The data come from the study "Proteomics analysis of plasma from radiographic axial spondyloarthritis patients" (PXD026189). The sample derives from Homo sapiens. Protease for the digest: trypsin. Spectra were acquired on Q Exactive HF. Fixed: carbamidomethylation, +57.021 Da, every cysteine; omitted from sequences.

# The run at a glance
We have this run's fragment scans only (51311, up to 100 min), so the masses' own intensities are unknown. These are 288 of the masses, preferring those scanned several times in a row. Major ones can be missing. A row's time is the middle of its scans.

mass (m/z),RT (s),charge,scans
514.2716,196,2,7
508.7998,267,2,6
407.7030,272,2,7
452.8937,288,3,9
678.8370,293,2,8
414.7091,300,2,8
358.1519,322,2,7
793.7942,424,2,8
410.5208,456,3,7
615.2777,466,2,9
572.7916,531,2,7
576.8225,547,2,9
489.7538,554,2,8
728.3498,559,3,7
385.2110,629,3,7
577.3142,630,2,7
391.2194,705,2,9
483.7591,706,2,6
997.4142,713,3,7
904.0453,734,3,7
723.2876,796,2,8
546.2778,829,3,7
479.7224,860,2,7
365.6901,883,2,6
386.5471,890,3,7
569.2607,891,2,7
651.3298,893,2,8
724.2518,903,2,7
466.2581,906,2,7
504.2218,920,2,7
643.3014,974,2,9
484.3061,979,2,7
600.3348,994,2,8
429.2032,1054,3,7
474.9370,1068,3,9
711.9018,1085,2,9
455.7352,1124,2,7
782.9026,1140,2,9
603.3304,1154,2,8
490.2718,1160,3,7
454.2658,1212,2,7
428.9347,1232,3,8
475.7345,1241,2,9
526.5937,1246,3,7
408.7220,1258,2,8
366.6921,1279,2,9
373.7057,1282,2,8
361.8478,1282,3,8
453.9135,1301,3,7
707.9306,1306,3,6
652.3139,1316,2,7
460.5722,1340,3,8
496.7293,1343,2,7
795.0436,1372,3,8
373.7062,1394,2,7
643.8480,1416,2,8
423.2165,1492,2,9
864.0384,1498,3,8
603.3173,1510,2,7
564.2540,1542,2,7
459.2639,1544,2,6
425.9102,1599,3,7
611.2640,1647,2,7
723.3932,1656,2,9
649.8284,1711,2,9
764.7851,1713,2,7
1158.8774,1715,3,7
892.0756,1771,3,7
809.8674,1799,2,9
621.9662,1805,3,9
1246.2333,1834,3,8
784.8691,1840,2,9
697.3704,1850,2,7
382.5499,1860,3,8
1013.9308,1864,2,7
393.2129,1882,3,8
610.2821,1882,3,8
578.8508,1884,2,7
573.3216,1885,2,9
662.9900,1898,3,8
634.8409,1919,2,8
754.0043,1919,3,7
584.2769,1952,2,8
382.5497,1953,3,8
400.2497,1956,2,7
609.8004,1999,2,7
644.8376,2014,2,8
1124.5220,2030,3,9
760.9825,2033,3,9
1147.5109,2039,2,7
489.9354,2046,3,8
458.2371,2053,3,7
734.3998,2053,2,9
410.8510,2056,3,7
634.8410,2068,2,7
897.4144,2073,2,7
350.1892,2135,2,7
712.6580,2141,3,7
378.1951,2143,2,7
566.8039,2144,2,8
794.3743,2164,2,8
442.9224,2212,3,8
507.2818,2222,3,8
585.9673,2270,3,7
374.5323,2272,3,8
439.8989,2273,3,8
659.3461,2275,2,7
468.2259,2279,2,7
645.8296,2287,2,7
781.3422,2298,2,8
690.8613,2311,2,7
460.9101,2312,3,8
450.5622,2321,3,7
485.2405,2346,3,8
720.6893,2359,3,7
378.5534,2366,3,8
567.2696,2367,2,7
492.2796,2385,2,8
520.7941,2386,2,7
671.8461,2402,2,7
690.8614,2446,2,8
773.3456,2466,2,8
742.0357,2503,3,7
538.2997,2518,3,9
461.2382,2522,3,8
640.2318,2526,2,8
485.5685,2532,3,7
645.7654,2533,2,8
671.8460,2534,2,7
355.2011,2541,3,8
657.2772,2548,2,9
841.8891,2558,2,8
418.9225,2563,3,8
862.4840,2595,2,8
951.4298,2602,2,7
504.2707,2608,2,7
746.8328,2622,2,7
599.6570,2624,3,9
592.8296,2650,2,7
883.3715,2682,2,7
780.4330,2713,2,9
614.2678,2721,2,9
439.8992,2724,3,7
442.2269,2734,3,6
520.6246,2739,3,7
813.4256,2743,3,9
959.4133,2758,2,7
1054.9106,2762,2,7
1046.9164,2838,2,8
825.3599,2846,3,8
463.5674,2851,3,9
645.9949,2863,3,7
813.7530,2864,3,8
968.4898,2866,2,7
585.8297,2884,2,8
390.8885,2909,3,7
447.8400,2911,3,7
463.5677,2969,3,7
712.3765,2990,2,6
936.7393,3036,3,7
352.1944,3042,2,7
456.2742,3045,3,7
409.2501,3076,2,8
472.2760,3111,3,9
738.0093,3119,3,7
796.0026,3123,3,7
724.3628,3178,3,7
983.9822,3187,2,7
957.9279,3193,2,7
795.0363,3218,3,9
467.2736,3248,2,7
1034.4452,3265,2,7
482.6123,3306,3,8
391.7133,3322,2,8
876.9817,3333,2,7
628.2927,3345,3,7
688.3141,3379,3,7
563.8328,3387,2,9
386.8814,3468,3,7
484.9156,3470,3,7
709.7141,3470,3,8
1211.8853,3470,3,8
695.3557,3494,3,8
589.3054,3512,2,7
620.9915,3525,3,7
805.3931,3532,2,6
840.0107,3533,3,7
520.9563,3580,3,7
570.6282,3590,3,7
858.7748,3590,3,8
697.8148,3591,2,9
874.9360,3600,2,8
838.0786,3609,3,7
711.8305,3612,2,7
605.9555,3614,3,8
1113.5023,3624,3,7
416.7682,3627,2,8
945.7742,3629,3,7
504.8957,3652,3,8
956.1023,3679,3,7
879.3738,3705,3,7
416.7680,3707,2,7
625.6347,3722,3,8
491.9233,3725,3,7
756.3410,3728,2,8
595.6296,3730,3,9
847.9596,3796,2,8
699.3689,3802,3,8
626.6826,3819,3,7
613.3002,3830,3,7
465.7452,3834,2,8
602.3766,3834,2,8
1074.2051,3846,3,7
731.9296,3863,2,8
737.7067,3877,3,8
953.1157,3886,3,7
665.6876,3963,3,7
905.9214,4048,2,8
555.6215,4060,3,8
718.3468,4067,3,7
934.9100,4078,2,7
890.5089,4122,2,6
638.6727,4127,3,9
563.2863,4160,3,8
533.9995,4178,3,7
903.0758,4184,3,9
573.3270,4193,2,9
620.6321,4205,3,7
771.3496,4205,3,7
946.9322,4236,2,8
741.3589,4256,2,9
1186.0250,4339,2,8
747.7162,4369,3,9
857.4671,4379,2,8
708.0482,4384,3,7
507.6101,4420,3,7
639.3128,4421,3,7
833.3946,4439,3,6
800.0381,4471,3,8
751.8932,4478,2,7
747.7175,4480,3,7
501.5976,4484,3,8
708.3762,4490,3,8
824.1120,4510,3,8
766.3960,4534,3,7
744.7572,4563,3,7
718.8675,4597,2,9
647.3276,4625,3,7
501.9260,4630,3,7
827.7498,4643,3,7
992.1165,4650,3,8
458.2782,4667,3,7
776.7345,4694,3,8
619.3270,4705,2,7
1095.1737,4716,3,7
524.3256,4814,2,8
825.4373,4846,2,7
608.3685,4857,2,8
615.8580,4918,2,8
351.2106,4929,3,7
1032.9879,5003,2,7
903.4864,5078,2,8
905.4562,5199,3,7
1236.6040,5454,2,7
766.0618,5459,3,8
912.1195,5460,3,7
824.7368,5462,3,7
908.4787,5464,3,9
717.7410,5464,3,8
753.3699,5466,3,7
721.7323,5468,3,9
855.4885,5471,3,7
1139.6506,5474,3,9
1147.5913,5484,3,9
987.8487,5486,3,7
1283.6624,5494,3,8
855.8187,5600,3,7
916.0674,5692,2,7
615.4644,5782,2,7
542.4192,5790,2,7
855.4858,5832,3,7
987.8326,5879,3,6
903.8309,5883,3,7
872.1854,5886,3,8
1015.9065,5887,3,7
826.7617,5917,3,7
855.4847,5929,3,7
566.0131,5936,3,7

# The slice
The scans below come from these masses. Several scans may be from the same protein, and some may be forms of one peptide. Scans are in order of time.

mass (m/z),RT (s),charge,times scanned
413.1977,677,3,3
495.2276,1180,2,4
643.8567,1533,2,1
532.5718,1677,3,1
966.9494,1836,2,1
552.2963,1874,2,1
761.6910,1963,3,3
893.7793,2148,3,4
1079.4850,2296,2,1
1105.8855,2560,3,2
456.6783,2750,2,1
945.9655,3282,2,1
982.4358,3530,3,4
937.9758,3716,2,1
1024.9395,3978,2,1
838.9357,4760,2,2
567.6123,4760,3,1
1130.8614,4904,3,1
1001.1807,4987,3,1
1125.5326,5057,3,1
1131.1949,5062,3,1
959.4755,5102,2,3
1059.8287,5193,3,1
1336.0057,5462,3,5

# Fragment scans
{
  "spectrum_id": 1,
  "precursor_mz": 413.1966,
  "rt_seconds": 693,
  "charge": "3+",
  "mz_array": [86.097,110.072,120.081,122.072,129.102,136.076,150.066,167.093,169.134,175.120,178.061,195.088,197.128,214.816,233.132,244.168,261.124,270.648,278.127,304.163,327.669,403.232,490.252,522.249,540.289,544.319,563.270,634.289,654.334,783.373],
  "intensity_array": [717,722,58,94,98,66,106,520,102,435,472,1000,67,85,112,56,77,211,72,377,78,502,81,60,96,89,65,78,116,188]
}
Assigned peaks:
86.097	L/I immonium
110.072	H immonium
167.093	a2
175.120	y1
195.088	b2
270.648	y4 2+
278.127	b3-CH4SO
304.163	y2
327.669	y5 2+
403.232	y3
490.252	y8-CH4SO 2+
522.249	y8 2+
540.289	y4
654.334	y5
783.373	y6
Putative IDs:
* GHM(ox)LENHVER (prob. 0.99)

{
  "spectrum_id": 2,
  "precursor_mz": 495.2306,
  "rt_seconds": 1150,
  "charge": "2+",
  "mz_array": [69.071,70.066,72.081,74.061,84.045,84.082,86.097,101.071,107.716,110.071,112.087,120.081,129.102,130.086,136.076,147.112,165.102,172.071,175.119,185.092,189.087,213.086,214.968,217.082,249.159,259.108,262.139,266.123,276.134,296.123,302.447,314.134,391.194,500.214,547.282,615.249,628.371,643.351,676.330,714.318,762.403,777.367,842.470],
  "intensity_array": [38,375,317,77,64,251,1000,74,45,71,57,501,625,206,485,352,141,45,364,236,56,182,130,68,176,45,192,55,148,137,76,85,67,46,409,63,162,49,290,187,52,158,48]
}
Assigned peaks:
70.066	P immonium
72.081	V immonium
74.061	T immonium
84.045	E-H2O immonium
112.087	R-NH3 immonium
175.119	y1
185.092	a2
213.086	b2
296.123	b3-H2O
314.134	b3
391.194	y3
547.282	y5
676.330	y6
777.367	y7
Putative IDs:
* DPTEGVTDR (prob. 0.99)

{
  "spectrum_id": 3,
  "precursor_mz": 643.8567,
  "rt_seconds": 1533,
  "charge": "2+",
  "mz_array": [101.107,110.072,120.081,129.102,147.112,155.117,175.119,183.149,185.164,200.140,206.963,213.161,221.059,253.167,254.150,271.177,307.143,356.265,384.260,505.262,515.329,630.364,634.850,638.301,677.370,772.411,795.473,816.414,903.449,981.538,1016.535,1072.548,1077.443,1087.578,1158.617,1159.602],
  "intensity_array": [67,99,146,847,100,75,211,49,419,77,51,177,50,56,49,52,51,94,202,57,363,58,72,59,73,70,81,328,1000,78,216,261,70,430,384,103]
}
Assigned peaks:
101.107	a1
175.119	y1
185.164	int(LV-CO)
200.140	b2
213.161	int(LV)
253.167	b3-H2O
254.150	b3-NH3
271.177	b3
356.265	a4
384.260	b4
515.329	y5
630.364	y6
634.850	parent-H2O 2+
816.414	y8
903.449	y9
1016.535	y10
1087.578	y11
1158.617	y12
Putative IDs:
* KAAISGEN(deam)AGLVR (prob. 0.99)

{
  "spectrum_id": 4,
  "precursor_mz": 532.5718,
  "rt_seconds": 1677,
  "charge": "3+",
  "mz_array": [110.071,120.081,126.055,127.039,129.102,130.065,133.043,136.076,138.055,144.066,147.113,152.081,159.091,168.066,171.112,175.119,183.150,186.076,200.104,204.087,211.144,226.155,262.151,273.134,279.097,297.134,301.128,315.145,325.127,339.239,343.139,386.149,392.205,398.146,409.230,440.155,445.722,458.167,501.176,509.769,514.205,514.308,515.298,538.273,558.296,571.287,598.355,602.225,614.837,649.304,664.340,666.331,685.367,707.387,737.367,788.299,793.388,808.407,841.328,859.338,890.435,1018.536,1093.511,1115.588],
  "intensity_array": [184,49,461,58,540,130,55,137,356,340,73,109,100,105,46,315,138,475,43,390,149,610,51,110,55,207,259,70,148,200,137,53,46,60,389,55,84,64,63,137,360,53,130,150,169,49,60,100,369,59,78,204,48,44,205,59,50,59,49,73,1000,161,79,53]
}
Assigned peaks:
110.071	H immonium
133.043	C(cam) immonium
159.091	W immonium
171.112	a2
175.119	y1
392.205	y3-NH3
409.230	y3
538.273	y4
602.225	b5
649.304	y5-NH3
666.331	y5
737.367	y6
788.299	b6
808.407	y7
841.328	b7-H2O
859.338	b7
Putative IDs:
* TPCQDWAAQEPHR (prob. 0.99)

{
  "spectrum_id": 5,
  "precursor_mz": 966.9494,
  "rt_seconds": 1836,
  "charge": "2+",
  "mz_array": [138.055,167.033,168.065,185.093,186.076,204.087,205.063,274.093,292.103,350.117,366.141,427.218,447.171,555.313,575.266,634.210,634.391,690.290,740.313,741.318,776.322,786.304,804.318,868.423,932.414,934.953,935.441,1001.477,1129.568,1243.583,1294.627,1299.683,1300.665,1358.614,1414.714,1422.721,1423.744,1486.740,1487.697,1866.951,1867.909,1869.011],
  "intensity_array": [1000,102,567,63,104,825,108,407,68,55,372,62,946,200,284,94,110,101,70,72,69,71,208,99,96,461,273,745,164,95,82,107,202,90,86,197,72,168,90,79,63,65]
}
Assigned peaks:
205.063	b2
350.117	y3
427.218	int(PTID)
447.171	y4
555.313	int(PTIDK)
575.266	y5
634.210	b6
690.290	y6
776.322	a8
786.304	b8-H2O
804.318	b8
932.414	b9
1001.477	y9
1129.568	y10
1243.583	b12
1294.627	b13-CH4SO
1299.683	y12
1358.614	b13
1414.714	y13
1422.721	b14-CH4SO
1486.740	b14
Putative IDs:
* GM(ox)ADQDGLKPTIDKPSED (prob. 0.99)

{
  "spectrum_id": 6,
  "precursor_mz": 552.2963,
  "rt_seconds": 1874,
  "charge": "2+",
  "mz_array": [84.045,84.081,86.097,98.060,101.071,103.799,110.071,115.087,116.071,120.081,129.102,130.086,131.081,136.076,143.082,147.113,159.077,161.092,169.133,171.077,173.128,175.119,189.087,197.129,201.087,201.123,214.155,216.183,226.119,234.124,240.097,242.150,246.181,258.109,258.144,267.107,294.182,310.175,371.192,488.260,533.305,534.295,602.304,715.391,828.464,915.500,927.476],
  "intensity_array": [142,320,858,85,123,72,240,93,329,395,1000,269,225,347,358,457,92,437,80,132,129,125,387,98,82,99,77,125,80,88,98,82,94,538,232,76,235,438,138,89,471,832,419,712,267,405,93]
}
Assigned peaks:
84.081	K-NH3 immonium
86.097	L/I immonium
110.071	H immonium
120.081	F immonium
129.102	y1-H2O
130.086	y1-NH3
147.113	y1
161.092	a2
171.077	b2-H2O
173.128	int(SL-CO)
189.087	b2
201.123	int(SL)
258.109	b3-H2O
294.182	y2
371.192	b4-H2O
488.260	y4
602.304	y5
715.391	y6
828.464	y7
915.500	y8
Putative IDs:
* STSLLNGHFK (prob. 0.99)

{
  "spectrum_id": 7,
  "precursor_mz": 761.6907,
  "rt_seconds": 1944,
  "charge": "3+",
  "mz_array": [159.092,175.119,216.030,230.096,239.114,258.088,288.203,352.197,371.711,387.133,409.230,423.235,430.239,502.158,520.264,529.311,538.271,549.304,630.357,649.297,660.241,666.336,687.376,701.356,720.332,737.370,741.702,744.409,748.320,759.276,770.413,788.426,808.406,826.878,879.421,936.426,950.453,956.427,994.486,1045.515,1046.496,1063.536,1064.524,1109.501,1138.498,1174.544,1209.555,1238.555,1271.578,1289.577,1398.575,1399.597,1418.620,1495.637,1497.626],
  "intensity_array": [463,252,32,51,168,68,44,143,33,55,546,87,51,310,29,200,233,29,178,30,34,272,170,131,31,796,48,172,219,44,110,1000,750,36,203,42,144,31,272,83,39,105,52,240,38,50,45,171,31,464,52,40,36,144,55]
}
Relative to scan 4, this peptide measures about 687.36 Da heavier. The peaks in common include scan 4's y1, y3, y4, y5, y6 and y7. Moved by the same mass: scan 4's b5 to 1289.577 (b12 here).
Assigned peaks:
159.092	W immonium
175.119	y1
230.096	int(PC-CO)
258.088	int(PC)
387.133	int(PCQ(deam))
409.230	y3
430.239	b4
502.158	int(PCQ(deam)D)
520.264	y4-H2O
529.311	b5
538.271	y4
630.357	b6
649.297	y5-NH3
666.336	y5
687.376	b7
720.332	y6-NH3
737.370	y6
748.320	y12 2+
759.276	int(PCQ(deam)DWA)
770.413	b8-H2O
788.426	b8
808.406	y7
994.486	y8
1045.515	b10
1109.501	y9
1174.544	b11
1238.555	y10
1271.578	b12-H2O
1289.577	b12
1398.575	y11
1495.637	y12
Putative IDs:
* RATTVTGTPCQ(deam)DWAAQEPHR (prob. 0.99)

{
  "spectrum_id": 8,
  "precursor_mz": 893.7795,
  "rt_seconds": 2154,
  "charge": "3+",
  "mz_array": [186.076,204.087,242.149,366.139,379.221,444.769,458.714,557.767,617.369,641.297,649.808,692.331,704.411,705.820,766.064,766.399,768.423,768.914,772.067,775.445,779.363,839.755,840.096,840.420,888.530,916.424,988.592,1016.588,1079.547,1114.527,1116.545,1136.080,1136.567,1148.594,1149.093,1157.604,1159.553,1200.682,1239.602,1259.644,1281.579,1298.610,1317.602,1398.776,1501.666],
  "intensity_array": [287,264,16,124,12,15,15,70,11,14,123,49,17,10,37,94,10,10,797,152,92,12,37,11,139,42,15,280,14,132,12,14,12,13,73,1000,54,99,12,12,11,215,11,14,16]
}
Assigned peaks:
186.076	HexNAc-H2O oxonium
204.087	HexNAc oxonium
242.149	int(LQ)
366.139	HexHexNAc oxonium
379.221	b7-H2O 2+
444.769	b8 2+
458.714	y8 2+
557.767	y10 2+
641.297	y12-NH3 2+
649.808	y12 2+
692.331	y6
704.411	b6
768.423	b14 2+
772.067	Y0 3+
775.445	b7
779.363	y7
839.755	Y1 3+
888.530	b8
916.424	y8
988.592	a9
1016.588	b9
1079.547	y20 2+
1114.527	y10
1157.604	Y0 2+
1200.682	b11
1281.579	y12-NH3
1298.610	y12
1398.776	b13
Putative IDs:
* RTFVLSALQPSPTHSSSNTQR with O-linked sugar of composition HexNAc1Hex1 (+365.132 Da); the site is not settled (prob. 0.90)

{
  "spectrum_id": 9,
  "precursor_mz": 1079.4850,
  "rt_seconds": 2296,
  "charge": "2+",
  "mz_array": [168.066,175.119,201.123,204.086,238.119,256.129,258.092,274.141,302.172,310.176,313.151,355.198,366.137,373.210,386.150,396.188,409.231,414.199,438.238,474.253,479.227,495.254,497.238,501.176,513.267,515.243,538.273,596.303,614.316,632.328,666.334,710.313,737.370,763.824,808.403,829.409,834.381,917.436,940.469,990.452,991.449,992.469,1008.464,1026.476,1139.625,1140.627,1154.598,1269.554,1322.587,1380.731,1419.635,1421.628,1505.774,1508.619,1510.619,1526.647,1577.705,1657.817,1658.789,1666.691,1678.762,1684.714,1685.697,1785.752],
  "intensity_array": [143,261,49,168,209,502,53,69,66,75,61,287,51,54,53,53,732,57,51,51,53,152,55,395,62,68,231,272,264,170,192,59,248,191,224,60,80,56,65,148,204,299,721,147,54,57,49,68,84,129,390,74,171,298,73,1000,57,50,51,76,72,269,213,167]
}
Relative to scan 4, this peptide measures about 562.26 Da heavier. Recurring here: that scan's y1, y3, y4, y5, y6 and y7.
Assigned peaks:
175.119	y1
201.123	int(TV)
256.129	b3-H2O
258.092	int(PC)
274.141	b3
302.172	int(TTV)
355.198	b4-H2O
373.210	b4
386.150	int(PCQ)
409.231	y3
474.253	b5
501.176	int(PCQD)
513.267	b6-H2O
538.273	y4
614.316	b7-H2O
632.328	b7
666.334	y5
737.370	y6
763.824	y12 2+
808.403	y7
1008.464	y8-H2O
1026.476	y8
1269.554	y10
1508.619	y12-H2O
1526.647	y12
1666.691	y14-H2O
1684.714	y14
1785.752	y15
Putative IDs:
* ATTVTGTPCQDW(diox)AAQEPHR (prob. 0.90)

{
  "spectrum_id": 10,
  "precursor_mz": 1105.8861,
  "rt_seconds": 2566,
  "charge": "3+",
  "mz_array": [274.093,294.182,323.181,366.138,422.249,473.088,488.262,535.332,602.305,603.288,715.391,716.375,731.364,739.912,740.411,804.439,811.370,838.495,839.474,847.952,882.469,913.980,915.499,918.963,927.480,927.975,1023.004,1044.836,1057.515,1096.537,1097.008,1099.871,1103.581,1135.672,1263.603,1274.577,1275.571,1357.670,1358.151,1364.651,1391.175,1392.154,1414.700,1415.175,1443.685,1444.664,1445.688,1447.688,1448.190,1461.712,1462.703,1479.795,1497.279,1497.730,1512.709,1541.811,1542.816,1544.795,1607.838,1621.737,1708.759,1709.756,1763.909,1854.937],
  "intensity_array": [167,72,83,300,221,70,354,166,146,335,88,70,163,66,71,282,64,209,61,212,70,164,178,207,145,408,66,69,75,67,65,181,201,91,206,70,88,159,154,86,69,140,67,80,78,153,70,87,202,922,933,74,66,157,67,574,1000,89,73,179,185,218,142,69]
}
Assigned peaks:
294.182	y2
323.181	b3
422.249	b4
488.262	y4
535.332	b5
602.305	y5
715.391	y6
731.364	y13 2+
740.411	b13 2+
804.439	b14 2+
811.370	y14 2+
838.495	b7
847.952	b15 2+
915.499	y8
918.963	b16-H2O 2+
927.975	b16 2+
1099.871	parent-H2O 3+
1103.581	y10
1135.672	b10
1263.603	y11
1357.670	b24 2+
1364.651	y12
1391.175	y24 2+
1414.700	b25 2+
1443.685	y13-H2O
1444.664	y13-NH3
1447.688	y25 2+
1448.190	y25 2+ iso1
1461.712	y13
1462.703	y13 iso1
1479.795	b13
1607.838	b14
1621.737	y14
1708.759	y15
1709.756	y15 iso1
1854.937	b16
Putative IDs:
* KGHVLFRPTVSQ(deam)QQSCPTCSTSLLNGHFK (prob. 0.45)
* KGHVLFRPTVSQQ(deam)QSCPTCSTSLLNGHFK (prob. 0.40)
* KGHVLFRPTVSQQQ(deam)SCPTCSTSLLNGHFK (prob. 0.10)
The site of the modification is ambiguous.

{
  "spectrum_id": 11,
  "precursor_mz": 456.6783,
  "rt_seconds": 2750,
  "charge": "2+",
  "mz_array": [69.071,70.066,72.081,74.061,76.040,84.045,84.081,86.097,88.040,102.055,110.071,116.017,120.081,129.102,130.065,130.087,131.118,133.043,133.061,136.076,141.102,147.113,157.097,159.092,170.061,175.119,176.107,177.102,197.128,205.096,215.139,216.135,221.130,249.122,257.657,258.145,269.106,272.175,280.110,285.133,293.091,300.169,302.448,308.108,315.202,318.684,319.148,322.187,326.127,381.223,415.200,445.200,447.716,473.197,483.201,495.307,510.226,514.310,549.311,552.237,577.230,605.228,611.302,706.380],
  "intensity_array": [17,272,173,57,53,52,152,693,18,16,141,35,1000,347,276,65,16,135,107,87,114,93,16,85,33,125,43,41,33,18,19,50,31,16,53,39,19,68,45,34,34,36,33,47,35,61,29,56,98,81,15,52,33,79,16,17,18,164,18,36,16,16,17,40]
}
Assigned peaks:
76.040	y1
110.071	H immonium
120.081	F immonium
133.043	C(cam) immonium
133.061	y2
177.102	a2
205.096	b2
293.091	y3
326.127	int(GMH)
445.200	a4
473.197	b4
Putative IDs:
* FGMHFCGG (prob. 0.75)

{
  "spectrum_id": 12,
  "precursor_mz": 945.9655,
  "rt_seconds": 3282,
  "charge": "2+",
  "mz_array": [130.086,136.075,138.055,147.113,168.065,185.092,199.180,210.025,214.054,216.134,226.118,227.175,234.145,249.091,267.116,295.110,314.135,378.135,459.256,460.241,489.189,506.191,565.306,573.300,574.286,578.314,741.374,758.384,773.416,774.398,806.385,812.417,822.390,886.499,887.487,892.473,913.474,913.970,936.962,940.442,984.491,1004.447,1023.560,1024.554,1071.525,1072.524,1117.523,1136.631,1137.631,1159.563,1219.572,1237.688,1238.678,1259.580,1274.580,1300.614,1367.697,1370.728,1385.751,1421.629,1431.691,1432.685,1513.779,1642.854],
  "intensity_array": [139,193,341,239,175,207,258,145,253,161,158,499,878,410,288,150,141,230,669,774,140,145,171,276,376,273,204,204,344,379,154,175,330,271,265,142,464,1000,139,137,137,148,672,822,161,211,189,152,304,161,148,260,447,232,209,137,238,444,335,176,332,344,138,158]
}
Assigned peaks:
130.086	y1-NH3
147.113	y1
185.092	b2-CH4SO
216.134	y2-H2O
234.145	y2
249.091	b2
314.135	b3-CH4SO
378.135	b3
460.241	y4
506.191	b4
574.286	y5
774.398	y7
887.487	y8
913.970	parent-CH4SO 2+
936.962	parent-H2O 2+
1004.447	b8
1024.554	y9
1117.523	b9
1137.631	y10
1238.678	y11
1300.614	b11-NH3
1367.697	b12-CH4SO
1385.751	y12
1431.691	b12
1432.685	b12 iso1
1513.779	y13
1642.854	y14
Putative IDs:
* TM(ox)EQFTIHLTVNPQ(deam)SK (prob. 0.60)
* TM(ox)EQFTIHLTVN(deam)PQSK (prob. 0.30)
The site of the modification is ambiguous.

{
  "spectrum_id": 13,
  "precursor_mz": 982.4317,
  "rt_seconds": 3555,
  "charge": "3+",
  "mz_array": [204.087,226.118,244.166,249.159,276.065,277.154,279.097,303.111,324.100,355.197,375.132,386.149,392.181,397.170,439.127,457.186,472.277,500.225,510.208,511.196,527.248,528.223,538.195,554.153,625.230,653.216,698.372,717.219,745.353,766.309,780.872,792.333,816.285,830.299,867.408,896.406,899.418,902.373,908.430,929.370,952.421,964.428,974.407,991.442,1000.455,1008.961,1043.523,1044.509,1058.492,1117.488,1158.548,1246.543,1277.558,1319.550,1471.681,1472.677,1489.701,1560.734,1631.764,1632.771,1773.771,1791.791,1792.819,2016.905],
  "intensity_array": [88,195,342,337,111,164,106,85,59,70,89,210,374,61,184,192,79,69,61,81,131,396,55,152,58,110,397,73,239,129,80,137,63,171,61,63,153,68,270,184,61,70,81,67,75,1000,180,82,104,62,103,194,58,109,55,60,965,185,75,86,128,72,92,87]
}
Assigned peaks:
226.118	int(PQ)
244.166	y2
249.159	a2
276.065	int(CD)
277.154	b2
279.097	int(YD)
303.111	int(CAA)
324.100	int(YC)
355.197	y3-H2O
375.132	int(CDV)
386.149	int(PQC)
392.181	b3
439.127	int(DYC)
457.186	int(PQCA)
472.277	y4
528.223	int(PQCAA)
538.195	int(YCDV)
554.153	int(DYCD)
698.372	y6
745.353	y13 2+
780.872	y14 2+
830.299	b6
896.406	y16 2+
929.370	b7
1000.455	y18-NH3 2+
1008.961	y18 2+
1043.523	y9
1058.492	y19 2+
1158.548	y10
1277.558	y22 2+
1471.681	y13-H2O
1472.677	y13-NH3
1489.701	y13
1560.734	y14
1631.764	y15
1632.771	y15 iso1
1791.791	y16
2016.905	y18
Putative IDs:
* LYDYCDVPQCAAPSFDCGKPQ(deam)VEPK (prob. 0.98)

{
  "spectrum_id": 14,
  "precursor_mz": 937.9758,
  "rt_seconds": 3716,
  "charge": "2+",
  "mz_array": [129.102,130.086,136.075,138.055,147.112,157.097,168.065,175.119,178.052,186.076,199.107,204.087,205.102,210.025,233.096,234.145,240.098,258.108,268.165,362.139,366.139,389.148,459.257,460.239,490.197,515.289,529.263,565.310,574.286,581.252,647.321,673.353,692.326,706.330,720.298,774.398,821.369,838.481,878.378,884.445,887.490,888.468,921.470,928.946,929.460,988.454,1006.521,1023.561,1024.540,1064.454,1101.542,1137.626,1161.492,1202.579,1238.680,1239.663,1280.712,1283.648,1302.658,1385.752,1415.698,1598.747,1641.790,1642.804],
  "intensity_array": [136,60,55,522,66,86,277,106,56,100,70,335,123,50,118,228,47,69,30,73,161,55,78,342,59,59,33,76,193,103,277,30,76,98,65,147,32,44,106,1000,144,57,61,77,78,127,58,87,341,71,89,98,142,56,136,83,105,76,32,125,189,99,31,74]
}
Assigned peaks:
129.102	y1-H2O
130.086	y1-NH3
147.112	y1
205.102	a2
233.096	b2
234.145	y2
362.139	b3
389.148	int(MEQ)
460.239	y4
490.197	b4
574.286	y5
673.353	y6
720.298	b6-H2O
774.398	y7
887.490	y8
929.460	parent-NH3 2+
988.454	b8
1006.521	y9-H2O
1024.540	y9
1101.542	b9
1137.626	y10
1202.579	b10
1238.680	y11
1283.648	b11-H2O
1385.752	y12
1415.698	b12
1641.790	b14
Putative IDs:
* TMEQFTIHLTVNPQ(deam)SK (prob. 0.98)

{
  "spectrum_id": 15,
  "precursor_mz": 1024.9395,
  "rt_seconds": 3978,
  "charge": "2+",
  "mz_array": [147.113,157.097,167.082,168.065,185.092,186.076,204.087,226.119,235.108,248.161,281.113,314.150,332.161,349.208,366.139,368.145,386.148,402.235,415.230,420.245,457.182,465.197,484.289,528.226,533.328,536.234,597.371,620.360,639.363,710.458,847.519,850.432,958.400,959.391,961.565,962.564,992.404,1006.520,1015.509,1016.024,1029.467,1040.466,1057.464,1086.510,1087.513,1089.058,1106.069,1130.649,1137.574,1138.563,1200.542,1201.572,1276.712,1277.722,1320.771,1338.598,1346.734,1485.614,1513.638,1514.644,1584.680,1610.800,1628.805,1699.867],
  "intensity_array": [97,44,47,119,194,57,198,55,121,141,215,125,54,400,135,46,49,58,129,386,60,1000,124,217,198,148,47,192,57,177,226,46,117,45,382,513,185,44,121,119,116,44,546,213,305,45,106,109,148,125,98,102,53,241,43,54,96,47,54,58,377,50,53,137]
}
Assigned peaks:
281.113	y2
314.150	int(PSF-H2O)
332.161	int(PSF)
368.145	y3
386.148	int(PQC)
457.182	int(PQCA)
465.197	y4
528.226	int(PQCAA)
536.234	y5
958.400	b7
992.404	y9
1029.467	a8
1057.464	b8
1513.638	b12
1514.644	b12 iso1
1584.680	b13
Putative IDs:
* KLYDYCDVPQCAAPSFD (prob. 0.90)

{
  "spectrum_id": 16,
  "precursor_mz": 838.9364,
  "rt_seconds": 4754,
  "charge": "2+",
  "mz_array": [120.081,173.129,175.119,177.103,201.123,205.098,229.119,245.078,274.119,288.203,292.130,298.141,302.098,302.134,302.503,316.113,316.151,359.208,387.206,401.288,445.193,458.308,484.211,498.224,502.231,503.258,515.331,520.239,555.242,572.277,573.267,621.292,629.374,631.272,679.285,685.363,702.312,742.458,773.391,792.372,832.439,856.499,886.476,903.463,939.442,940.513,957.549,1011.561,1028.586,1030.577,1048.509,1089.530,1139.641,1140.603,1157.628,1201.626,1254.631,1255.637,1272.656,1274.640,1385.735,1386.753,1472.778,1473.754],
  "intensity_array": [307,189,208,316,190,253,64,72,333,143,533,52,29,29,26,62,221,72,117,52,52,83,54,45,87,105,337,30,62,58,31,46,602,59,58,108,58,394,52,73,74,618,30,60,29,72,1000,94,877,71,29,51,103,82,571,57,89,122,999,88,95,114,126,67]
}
Assigned peaks:
120.081	F immonium
173.129	int(SL-CO)
175.119	y1
177.103	a2
201.123	int(SL)
205.098	b2
229.119	int(LD)
245.078	int(DE)
274.119	b3-H2O
288.203	y2
292.130	b3
298.141	int(SLD-H2O)
302.134	int(EAT)
316.113	int(DEA)
316.151	int(SLD)
387.206	b4-H2O
401.288	y3
445.193	int(SLDE)
458.308	y4
502.231	b5-H2O
515.331	y5
520.239	b5
629.374	y6
631.272	b6-H2O
702.312	b7-H2O
742.458	y7
856.499	y8
957.549	y9
1011.561	y10-NH3
1028.586	y10
1140.603	y11-NH3
1157.628	y11
1255.637	y12-NH3
1272.656	y12
1385.735	y13
1472.778	y14
Putative IDs:
* GFSLDEATNLNGGLLR (prob. 0.99)

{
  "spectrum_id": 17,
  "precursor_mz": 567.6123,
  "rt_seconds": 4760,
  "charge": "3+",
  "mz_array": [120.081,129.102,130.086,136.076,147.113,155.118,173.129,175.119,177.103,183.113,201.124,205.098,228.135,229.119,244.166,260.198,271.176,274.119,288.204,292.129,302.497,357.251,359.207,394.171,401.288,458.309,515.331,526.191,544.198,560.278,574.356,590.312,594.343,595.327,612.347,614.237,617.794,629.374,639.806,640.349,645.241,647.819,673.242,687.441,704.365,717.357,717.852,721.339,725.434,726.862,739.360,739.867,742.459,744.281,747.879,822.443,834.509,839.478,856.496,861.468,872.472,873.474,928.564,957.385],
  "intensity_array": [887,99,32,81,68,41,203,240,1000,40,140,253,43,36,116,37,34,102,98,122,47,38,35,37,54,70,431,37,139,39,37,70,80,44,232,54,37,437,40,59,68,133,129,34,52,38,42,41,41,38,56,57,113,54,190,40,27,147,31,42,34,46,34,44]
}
Relative to scan 16, the neutral mass is about 23.96 Da heavier. Shared peaks include that scan's y1, y2, y3, y4, y5, y6, y7 and y8.
Assigned peaks:
120.081	F immonium
173.129	int(SL-CO)
175.119	y1
177.103	a2
183.113	int(SL-H2O)
201.124	int(SL)
205.098	b2
228.135	int(NL)
229.119	int(LD)
271.176	y2-NH3
274.119	b3-H2O
288.204	y2
292.129	b3
401.288	y3
458.309	y4
515.331	y5
612.347	y6-NH3
629.374	y6
639.806	y12-H2O 2+
673.242	b6
725.434	y7-NH3
739.867	y14-H2O 2+
742.459	y7
744.281	b7
839.478	y8-NH3
856.496	y8
Putative IDs:
* GFSLDEATNLNGGLLR, carrying an aluminium ion in place of three protons (+23.958 Da) at an undetermined site (prob. 0.90)

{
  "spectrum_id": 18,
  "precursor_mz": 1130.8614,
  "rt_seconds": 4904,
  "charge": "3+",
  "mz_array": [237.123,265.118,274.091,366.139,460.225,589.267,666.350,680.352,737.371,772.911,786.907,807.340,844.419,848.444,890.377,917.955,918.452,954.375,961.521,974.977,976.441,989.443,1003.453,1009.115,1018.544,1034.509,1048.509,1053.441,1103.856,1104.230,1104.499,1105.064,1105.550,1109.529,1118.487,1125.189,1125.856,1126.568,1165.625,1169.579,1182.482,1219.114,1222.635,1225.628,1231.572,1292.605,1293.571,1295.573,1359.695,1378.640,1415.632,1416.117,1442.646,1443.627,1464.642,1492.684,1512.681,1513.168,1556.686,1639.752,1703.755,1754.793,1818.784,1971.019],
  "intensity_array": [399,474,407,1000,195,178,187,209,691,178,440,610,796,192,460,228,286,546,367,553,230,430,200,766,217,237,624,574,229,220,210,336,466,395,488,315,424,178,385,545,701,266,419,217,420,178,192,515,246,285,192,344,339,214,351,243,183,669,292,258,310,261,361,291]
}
Assigned peaks:
460.225	y4
589.267	y5
680.352	b12 2+
737.371	b13 2+
786.907	b14 2+
807.340	y7
844.419	b15 2+
848.444	b7
890.377	y8-CH4SO
917.955	b16 2+
918.452	b16 2+ iso1
954.375	y8
961.521	b8
974.977	b17 2+
989.443	y9-CH4SO
1018.544	b9
1048.509	b18 2+
1053.441	y9
1104.499	y19-H2O 2+
1105.064	b19 2+
1109.529	parent-CH4SO 3+
1118.487	y10-CH4SO
1125.189	parent-NH3 3+
1165.625	b10
1169.579	b20 2+
1182.482	y10
1219.114	b21 2+
1222.635	b11
1231.572	y11-CH4SO
1295.573	y11
1359.695	b12
1378.640	y12-CH4SO
1442.646	y12
1492.684	y13-CH4SO
1556.686	y13
1639.752	y14-CH4SO
1703.755	y14
1818.784	y15
Putative IDs:
* GRFPLYNLGFGHNVDFNFLEVM(ox)SMENNGR (prob. 0.95)

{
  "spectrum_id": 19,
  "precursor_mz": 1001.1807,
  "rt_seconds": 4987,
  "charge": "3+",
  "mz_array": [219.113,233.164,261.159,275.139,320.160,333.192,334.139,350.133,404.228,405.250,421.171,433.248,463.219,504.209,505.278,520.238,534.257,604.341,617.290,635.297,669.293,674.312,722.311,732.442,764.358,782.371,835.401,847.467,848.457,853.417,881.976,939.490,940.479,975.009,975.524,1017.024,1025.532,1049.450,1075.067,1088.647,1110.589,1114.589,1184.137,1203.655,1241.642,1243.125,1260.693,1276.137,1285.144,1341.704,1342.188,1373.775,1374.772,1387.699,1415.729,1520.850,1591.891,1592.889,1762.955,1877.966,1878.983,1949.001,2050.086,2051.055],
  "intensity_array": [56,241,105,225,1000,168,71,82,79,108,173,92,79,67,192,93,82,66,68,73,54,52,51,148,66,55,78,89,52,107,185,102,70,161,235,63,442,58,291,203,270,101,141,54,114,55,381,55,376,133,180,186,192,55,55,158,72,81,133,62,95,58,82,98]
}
Assigned peaks:
219.113	int(AF)
233.164	int(FI-CO)
261.159	int(FI)
320.160	b3
333.192	y2
334.139	int(DFA)
350.133	int(SDF)
404.228	y3
405.250	a4
421.171	int(SDFA)
433.248	b4
463.219	int(FISD)
505.278	y4
604.341	y5
617.290	b6-H2O
635.297	b6
732.442	y6
764.358	b7-H2O
782.371	b7
835.401	b8-H2O
847.467	y7
853.417	b8
881.976	y16 2+
939.490	y17 2+
975.009	y18 2+
1017.024	y19-NH3 2+
1025.532	y19 2+
1075.067	y20 2+
1088.647	y9
1110.589	y21 2+
1184.137	y22 2+
1203.655	y10
1241.642	y23 2+
1260.693	y11
1276.137	y24-H2O 2+
1285.144	y24 2+
1341.704	y25 2+
1373.775	y12
1374.772	y12 iso1
1520.850	y13
1591.891	y14
1592.889	y14 iso1
1762.955	y16
1877.966	y17
1878.983	y17 iso1
1949.001	y18
2050.086	y19
Putative IDs:
* TAFISDFAVTADGNAFIGDIKDKVTAWK (prob. 0.99)

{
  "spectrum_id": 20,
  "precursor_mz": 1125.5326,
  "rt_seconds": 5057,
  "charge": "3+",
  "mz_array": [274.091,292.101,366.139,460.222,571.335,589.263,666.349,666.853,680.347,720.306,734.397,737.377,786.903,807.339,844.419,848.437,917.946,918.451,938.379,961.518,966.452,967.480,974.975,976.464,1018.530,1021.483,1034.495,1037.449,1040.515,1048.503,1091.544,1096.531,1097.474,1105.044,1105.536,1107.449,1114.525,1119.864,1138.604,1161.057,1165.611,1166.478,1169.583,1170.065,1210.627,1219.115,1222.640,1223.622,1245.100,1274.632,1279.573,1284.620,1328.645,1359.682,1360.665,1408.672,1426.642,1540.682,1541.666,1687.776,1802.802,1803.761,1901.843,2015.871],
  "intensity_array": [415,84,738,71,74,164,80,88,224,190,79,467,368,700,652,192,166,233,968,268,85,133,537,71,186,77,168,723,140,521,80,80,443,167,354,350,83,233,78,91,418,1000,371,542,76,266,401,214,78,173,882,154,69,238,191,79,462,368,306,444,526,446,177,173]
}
Relative to scan 18, this peptide measures about 15.99 Da lighter. The peaks in common include that scan's b17 2+, b18 2+, b19 2+, b20 2+, b21 2+, y4, y5 and y7. Shifted by that mass: that scan's y8 to 938.379, y9 to 1037.449, y10 to 1166.478, y11 to 1279.573, y12 to 1426.642.
Assigned peaks:
460.222	y4
571.335	b5
589.263	y5
680.347	b12 2+
720.306	y6
734.397	b6
737.377	b13 2+
786.903	b14 2+
807.339	y7
844.419	b15 2+
848.437	b7
917.946	b16 2+
918.451	b16 2+ iso1
938.379	y8
961.518	b8
966.452	b17-NH3 2+
974.975	b17 2+
1018.530	b9
1037.449	y9
1048.503	b18 2+
1096.531	b19-NH3 2+
1105.044	b19 2+
1119.864	parent-NH3 3+
1161.057	b20-NH3 2+
1165.611	b10
1166.478	y10
1169.583	b20 2+
1219.115	b21 2+
1222.640	b11
1279.573	y11
1284.620	b22 2+
1359.682	b12
1426.642	y12
1540.682	y13
1687.776	y14
1802.802	y15
1901.843	y16
2015.871	y17
Putative IDs:
* GRFPLYNLGFGHNVDFNFLEVMSMENNGR (prob. 0.99)

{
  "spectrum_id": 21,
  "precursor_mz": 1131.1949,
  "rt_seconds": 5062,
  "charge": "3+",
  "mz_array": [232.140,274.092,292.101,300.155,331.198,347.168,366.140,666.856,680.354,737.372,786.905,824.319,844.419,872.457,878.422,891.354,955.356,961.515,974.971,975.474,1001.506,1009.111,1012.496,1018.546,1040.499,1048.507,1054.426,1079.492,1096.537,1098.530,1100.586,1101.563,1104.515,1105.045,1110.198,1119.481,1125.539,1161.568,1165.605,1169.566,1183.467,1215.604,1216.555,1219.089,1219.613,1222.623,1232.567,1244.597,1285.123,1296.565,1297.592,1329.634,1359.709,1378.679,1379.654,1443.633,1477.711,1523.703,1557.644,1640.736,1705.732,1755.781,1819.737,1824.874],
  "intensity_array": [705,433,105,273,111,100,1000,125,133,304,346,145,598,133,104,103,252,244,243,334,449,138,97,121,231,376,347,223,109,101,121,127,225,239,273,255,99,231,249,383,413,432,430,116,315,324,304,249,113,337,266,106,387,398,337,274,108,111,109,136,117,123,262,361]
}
Compared with scan 18, this peptide measures about 1.00 Da heavier. Shared peaks include scan 18's b13 2+, b14 2+, b15 2+, b17 2+, b18 2+, b19 2+, b20 2+ and b21 2+. Shifted by that mass: scan 18's y8 to 955.356, y9 to 1054.426, y10 to 1183.467, y11 to 1296.565, y12 to 1443.633.
Assigned peaks:
232.140	y2
347.168	y3
680.354	b12 2+
737.372	b13 2+
786.905	b14 2+
824.319	y7
844.419	b15 2+
891.354	y8-CH4SO
955.356	y8
961.515	b8
974.971	b17 2+
975.474	b17 2+ iso1
1001.506	b9-NH3
1018.546	b9
1048.507	b18 2+
1054.426	y9
1096.537	b19-NH3 2+
1105.045	b19 2+
1165.605	b10
1169.566	b20 2+
1183.467	y10
1219.089	b21 2+
1222.623	b11
1296.565	y11
1359.709	b12
1443.633	y12
1557.644	y13
1640.736	y14-CH4SO
1819.737	y15
Putative IDs:
* GRFPLYNLGFGHNVDFNFLEVMSM(ox)ENN(deam)GR (prob. 0.99)

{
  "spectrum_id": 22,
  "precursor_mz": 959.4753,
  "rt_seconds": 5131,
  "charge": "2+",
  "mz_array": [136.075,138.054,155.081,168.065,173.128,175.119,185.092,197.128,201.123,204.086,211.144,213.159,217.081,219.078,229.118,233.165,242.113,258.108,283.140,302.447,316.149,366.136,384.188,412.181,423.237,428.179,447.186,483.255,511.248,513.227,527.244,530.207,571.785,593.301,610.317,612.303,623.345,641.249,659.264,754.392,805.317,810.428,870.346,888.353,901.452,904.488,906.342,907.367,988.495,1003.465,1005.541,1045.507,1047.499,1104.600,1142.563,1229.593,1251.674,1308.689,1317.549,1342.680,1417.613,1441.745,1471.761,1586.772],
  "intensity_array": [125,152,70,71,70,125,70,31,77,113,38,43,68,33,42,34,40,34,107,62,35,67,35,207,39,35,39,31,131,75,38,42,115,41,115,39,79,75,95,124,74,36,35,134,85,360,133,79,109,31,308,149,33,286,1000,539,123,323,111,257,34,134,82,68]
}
Assigned peaks:
136.075	Y immonium
175.119	y1
219.078	b2
316.149	int(SLD)
447.186	b4
593.301	y5
904.488	y8
988.495	y9-NH3
1005.541	y9
1104.600	y10
1251.674	y11
1308.689	y12
1471.761	y13
1586.772	y14
Putative IDs:
* MSLDYGFVTPLTSMSIR (prob. 0.99)

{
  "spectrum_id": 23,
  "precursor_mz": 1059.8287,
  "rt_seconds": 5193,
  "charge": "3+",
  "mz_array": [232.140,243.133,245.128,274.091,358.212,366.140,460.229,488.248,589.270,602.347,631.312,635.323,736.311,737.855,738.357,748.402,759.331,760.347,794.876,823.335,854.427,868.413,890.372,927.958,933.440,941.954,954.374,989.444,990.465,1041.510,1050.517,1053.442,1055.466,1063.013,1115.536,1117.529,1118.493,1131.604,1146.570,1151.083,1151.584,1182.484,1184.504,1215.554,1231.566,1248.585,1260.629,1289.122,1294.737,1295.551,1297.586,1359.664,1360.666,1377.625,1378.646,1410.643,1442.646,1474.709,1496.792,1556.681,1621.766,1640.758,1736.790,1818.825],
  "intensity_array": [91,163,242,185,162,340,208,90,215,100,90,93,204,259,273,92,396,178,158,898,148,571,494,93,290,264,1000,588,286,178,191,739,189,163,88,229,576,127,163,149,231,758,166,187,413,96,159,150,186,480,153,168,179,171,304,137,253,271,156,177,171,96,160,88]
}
Against scan 18, this peptide measures about 213.10 Da lighter. Shared peaks include that scan's y4, y5, y8, y9, y10, y11, y12 and y13. Shifted by that mass, divided by the ion's charge: that scan's b15 2+ to 737.855 (b13 2+ here), b17 2+ to 868.413 (b15 2+ here), b18 2+ to 941.954 (b16 2+ here), b20 2+ to 1063.013 (b18 2+ here).
Assigned peaks:
232.140	y2
243.133	int(LE)
245.128	b2
358.212	b3
460.229	y4
488.248	int(PLYN)
589.270	y5
635.323	b5
736.311	y6
737.855	b13 2+
738.357	b13 2+ iso1
748.402	b6
823.335	y7
868.413	b15 2+
890.372	y8-CH4SO
933.440	b16-NH3 2+
941.954	b16 2+
954.374	y8
989.444	y9-CH4SO
1053.442	y9
1063.013	b18 2+
1118.493	y10-CH4SO
1146.570	b10
1182.484	y10
1215.554	y21 2+
1231.566	y11-CH4SO
1260.629	b11
1295.551	y11
1359.664	b12
1360.666	b12 iso1
1378.646	y12-CH4SO
1410.643	y24 2+
1442.646	y12
1474.709	b13
1556.681	y13
1621.766	b14
Putative IDs:
* FPLYNLGFGHNVDFNFLEVMSM(ox)ENNGR (prob. 0.99)

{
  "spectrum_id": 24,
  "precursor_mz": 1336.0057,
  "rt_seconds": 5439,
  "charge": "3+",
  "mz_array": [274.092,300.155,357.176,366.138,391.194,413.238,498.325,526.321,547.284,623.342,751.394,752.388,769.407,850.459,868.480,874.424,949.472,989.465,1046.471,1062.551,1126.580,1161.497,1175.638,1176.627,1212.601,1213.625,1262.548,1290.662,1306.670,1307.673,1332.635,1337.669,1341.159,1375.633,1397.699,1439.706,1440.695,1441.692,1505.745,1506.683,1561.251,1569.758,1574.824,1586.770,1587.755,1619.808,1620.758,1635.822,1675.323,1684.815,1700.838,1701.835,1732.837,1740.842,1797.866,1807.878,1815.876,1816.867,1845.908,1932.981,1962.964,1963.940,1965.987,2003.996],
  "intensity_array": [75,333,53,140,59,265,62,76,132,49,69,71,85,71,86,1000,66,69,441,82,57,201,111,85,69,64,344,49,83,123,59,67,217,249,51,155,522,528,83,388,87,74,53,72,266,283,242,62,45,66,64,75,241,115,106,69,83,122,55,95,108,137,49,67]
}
Assigned peaks:
300.155	b3
357.176	int(LNQ(deam))
391.194	y3
413.238	b4
498.325	a5
526.321	b5
547.284	y5
623.342	b6-NH3
751.394	b7-H2O
752.388	b7-NH3
769.407	b7
850.459	b8-H2O
868.480	b8
874.424	y8
989.465	y9
1046.471	y10
1161.497	y11
1212.601	b11
1262.548	y12
1307.673	b12-H2O
1332.635	y25-NH3 2+
1341.159	y25 2+
1375.633	y13
1397.699	y26 2+
1505.745	y28 2+
1506.683	y14
1561.251	y29-NH3 2+
1569.758	y29 2+
1675.323	y31-NH3 2+
1732.837	y16
1740.842	y32 2+
1845.908	y17
1932.981	y18
1965.987	y36-H2O 2+
2003.996	y19
Putative IDs:
* GIEILNQ(deam)VQESLPELSNHASILIMLTDGDPTEGVTDR (prob. 0.65)
* GIEILN(deam)QVQESLPELSNHASILIMLTDGDPTEGVTDR (prob. 0.35)
The site of the modification is ambiguous.

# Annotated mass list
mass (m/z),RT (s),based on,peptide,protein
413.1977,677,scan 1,GHM(ox)LENHVER,ITIH1
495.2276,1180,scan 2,DPTEGVTDR,ITIH1
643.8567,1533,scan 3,KAAISGEN(deam)AGLVR,ITIH1
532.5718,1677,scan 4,TPCQDWAAQEPHR,PLG
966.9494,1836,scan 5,GM(ox)ADQDGLKPTIDKPSED,ITIH1
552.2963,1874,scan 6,STSLLNGHFK,ITIH1
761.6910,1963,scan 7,RATTVTGTPCQ(deam)DWAAQEPHR,PLG
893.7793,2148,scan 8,RTFVLSALQPSPTHSSSNTQR with O-linked sugar of composition HexNAc1Hex1 (+365.132 Da) (unlocalised),ITIH1
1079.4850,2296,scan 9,ATTVTGTPCQDW(diox)AAQEPHR,PLG
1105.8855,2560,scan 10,KGHVLFRPTVSQ(deam)QQSCPTCSTSLLNGHFK (site uncertain),ITIH1
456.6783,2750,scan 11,FGMHFCGG (uncertain),"PLG, if the peptide is right"
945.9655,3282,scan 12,TM(ox)EQFTIHLTVNPQ(deam)SK (site uncertain),ITIH1
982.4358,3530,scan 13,LYDYCDVPQCAAPSFDCGKPQ(deam)VEPK,PLG
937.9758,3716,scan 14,TMEQFTIHLTVNPQ(deam)SK,ITIH1
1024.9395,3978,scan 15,KLYDYCDVPQCAAPSFD,PLG
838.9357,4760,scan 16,GFSLDEATNLNGGLLR,ITIH1
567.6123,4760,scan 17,GFSLDEATNLNGGLLR with an aluminium ion in place of three protons (+23.958 Da); the site is not settled,ITIH1
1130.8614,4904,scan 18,GRFPLYNLGFGHNVDFNFLEVM(ox)SMENNGR,ITIH1
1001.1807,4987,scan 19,TAFISDFAVTADGNAFIGDIKDKVTAWK,ITIH1
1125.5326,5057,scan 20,GRFPLYNLGFGHNVDFNFLEVMSMENNGR,ITIH1
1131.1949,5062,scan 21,GRFPLYNLGFGHNVDFNFLEVMSM(ox)ENN(deam)GR,ITIH1
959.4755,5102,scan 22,MSLDYGFVTPLTSMSIR,ITIH1
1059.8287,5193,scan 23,FPLYNLGFGHNVDFNFLEVMSM(ox)ENNGR,ITIH1
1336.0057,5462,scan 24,GIEILNQ(deam)VQESLPELSNHASILIMLTDGDPTEGVTDR (site uncertain),ITIH1

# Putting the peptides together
- Scans 1, 2, 3, 5, 6, 8, 10, 12, 14, 16, 17, 18, 19, 20, 21, 22, 23 and 24: 14 peptides of Inter-alpha-trypsin inhibitor heavy chain H1 (ITIH1, P19827). These scans cover residues 94-121, 125-137, 142-157, 229-257, 361-413, 426-454, 555-564, 596-630 and 641-661 of its 911 residues.
- Scans 4, 7, 9, 13 and 15: 5 peptides of Plasminogen (PLG, P00747). These scans cover residues 493-512 and 550-575 of its 810 residues. Scan 11 may belong here too.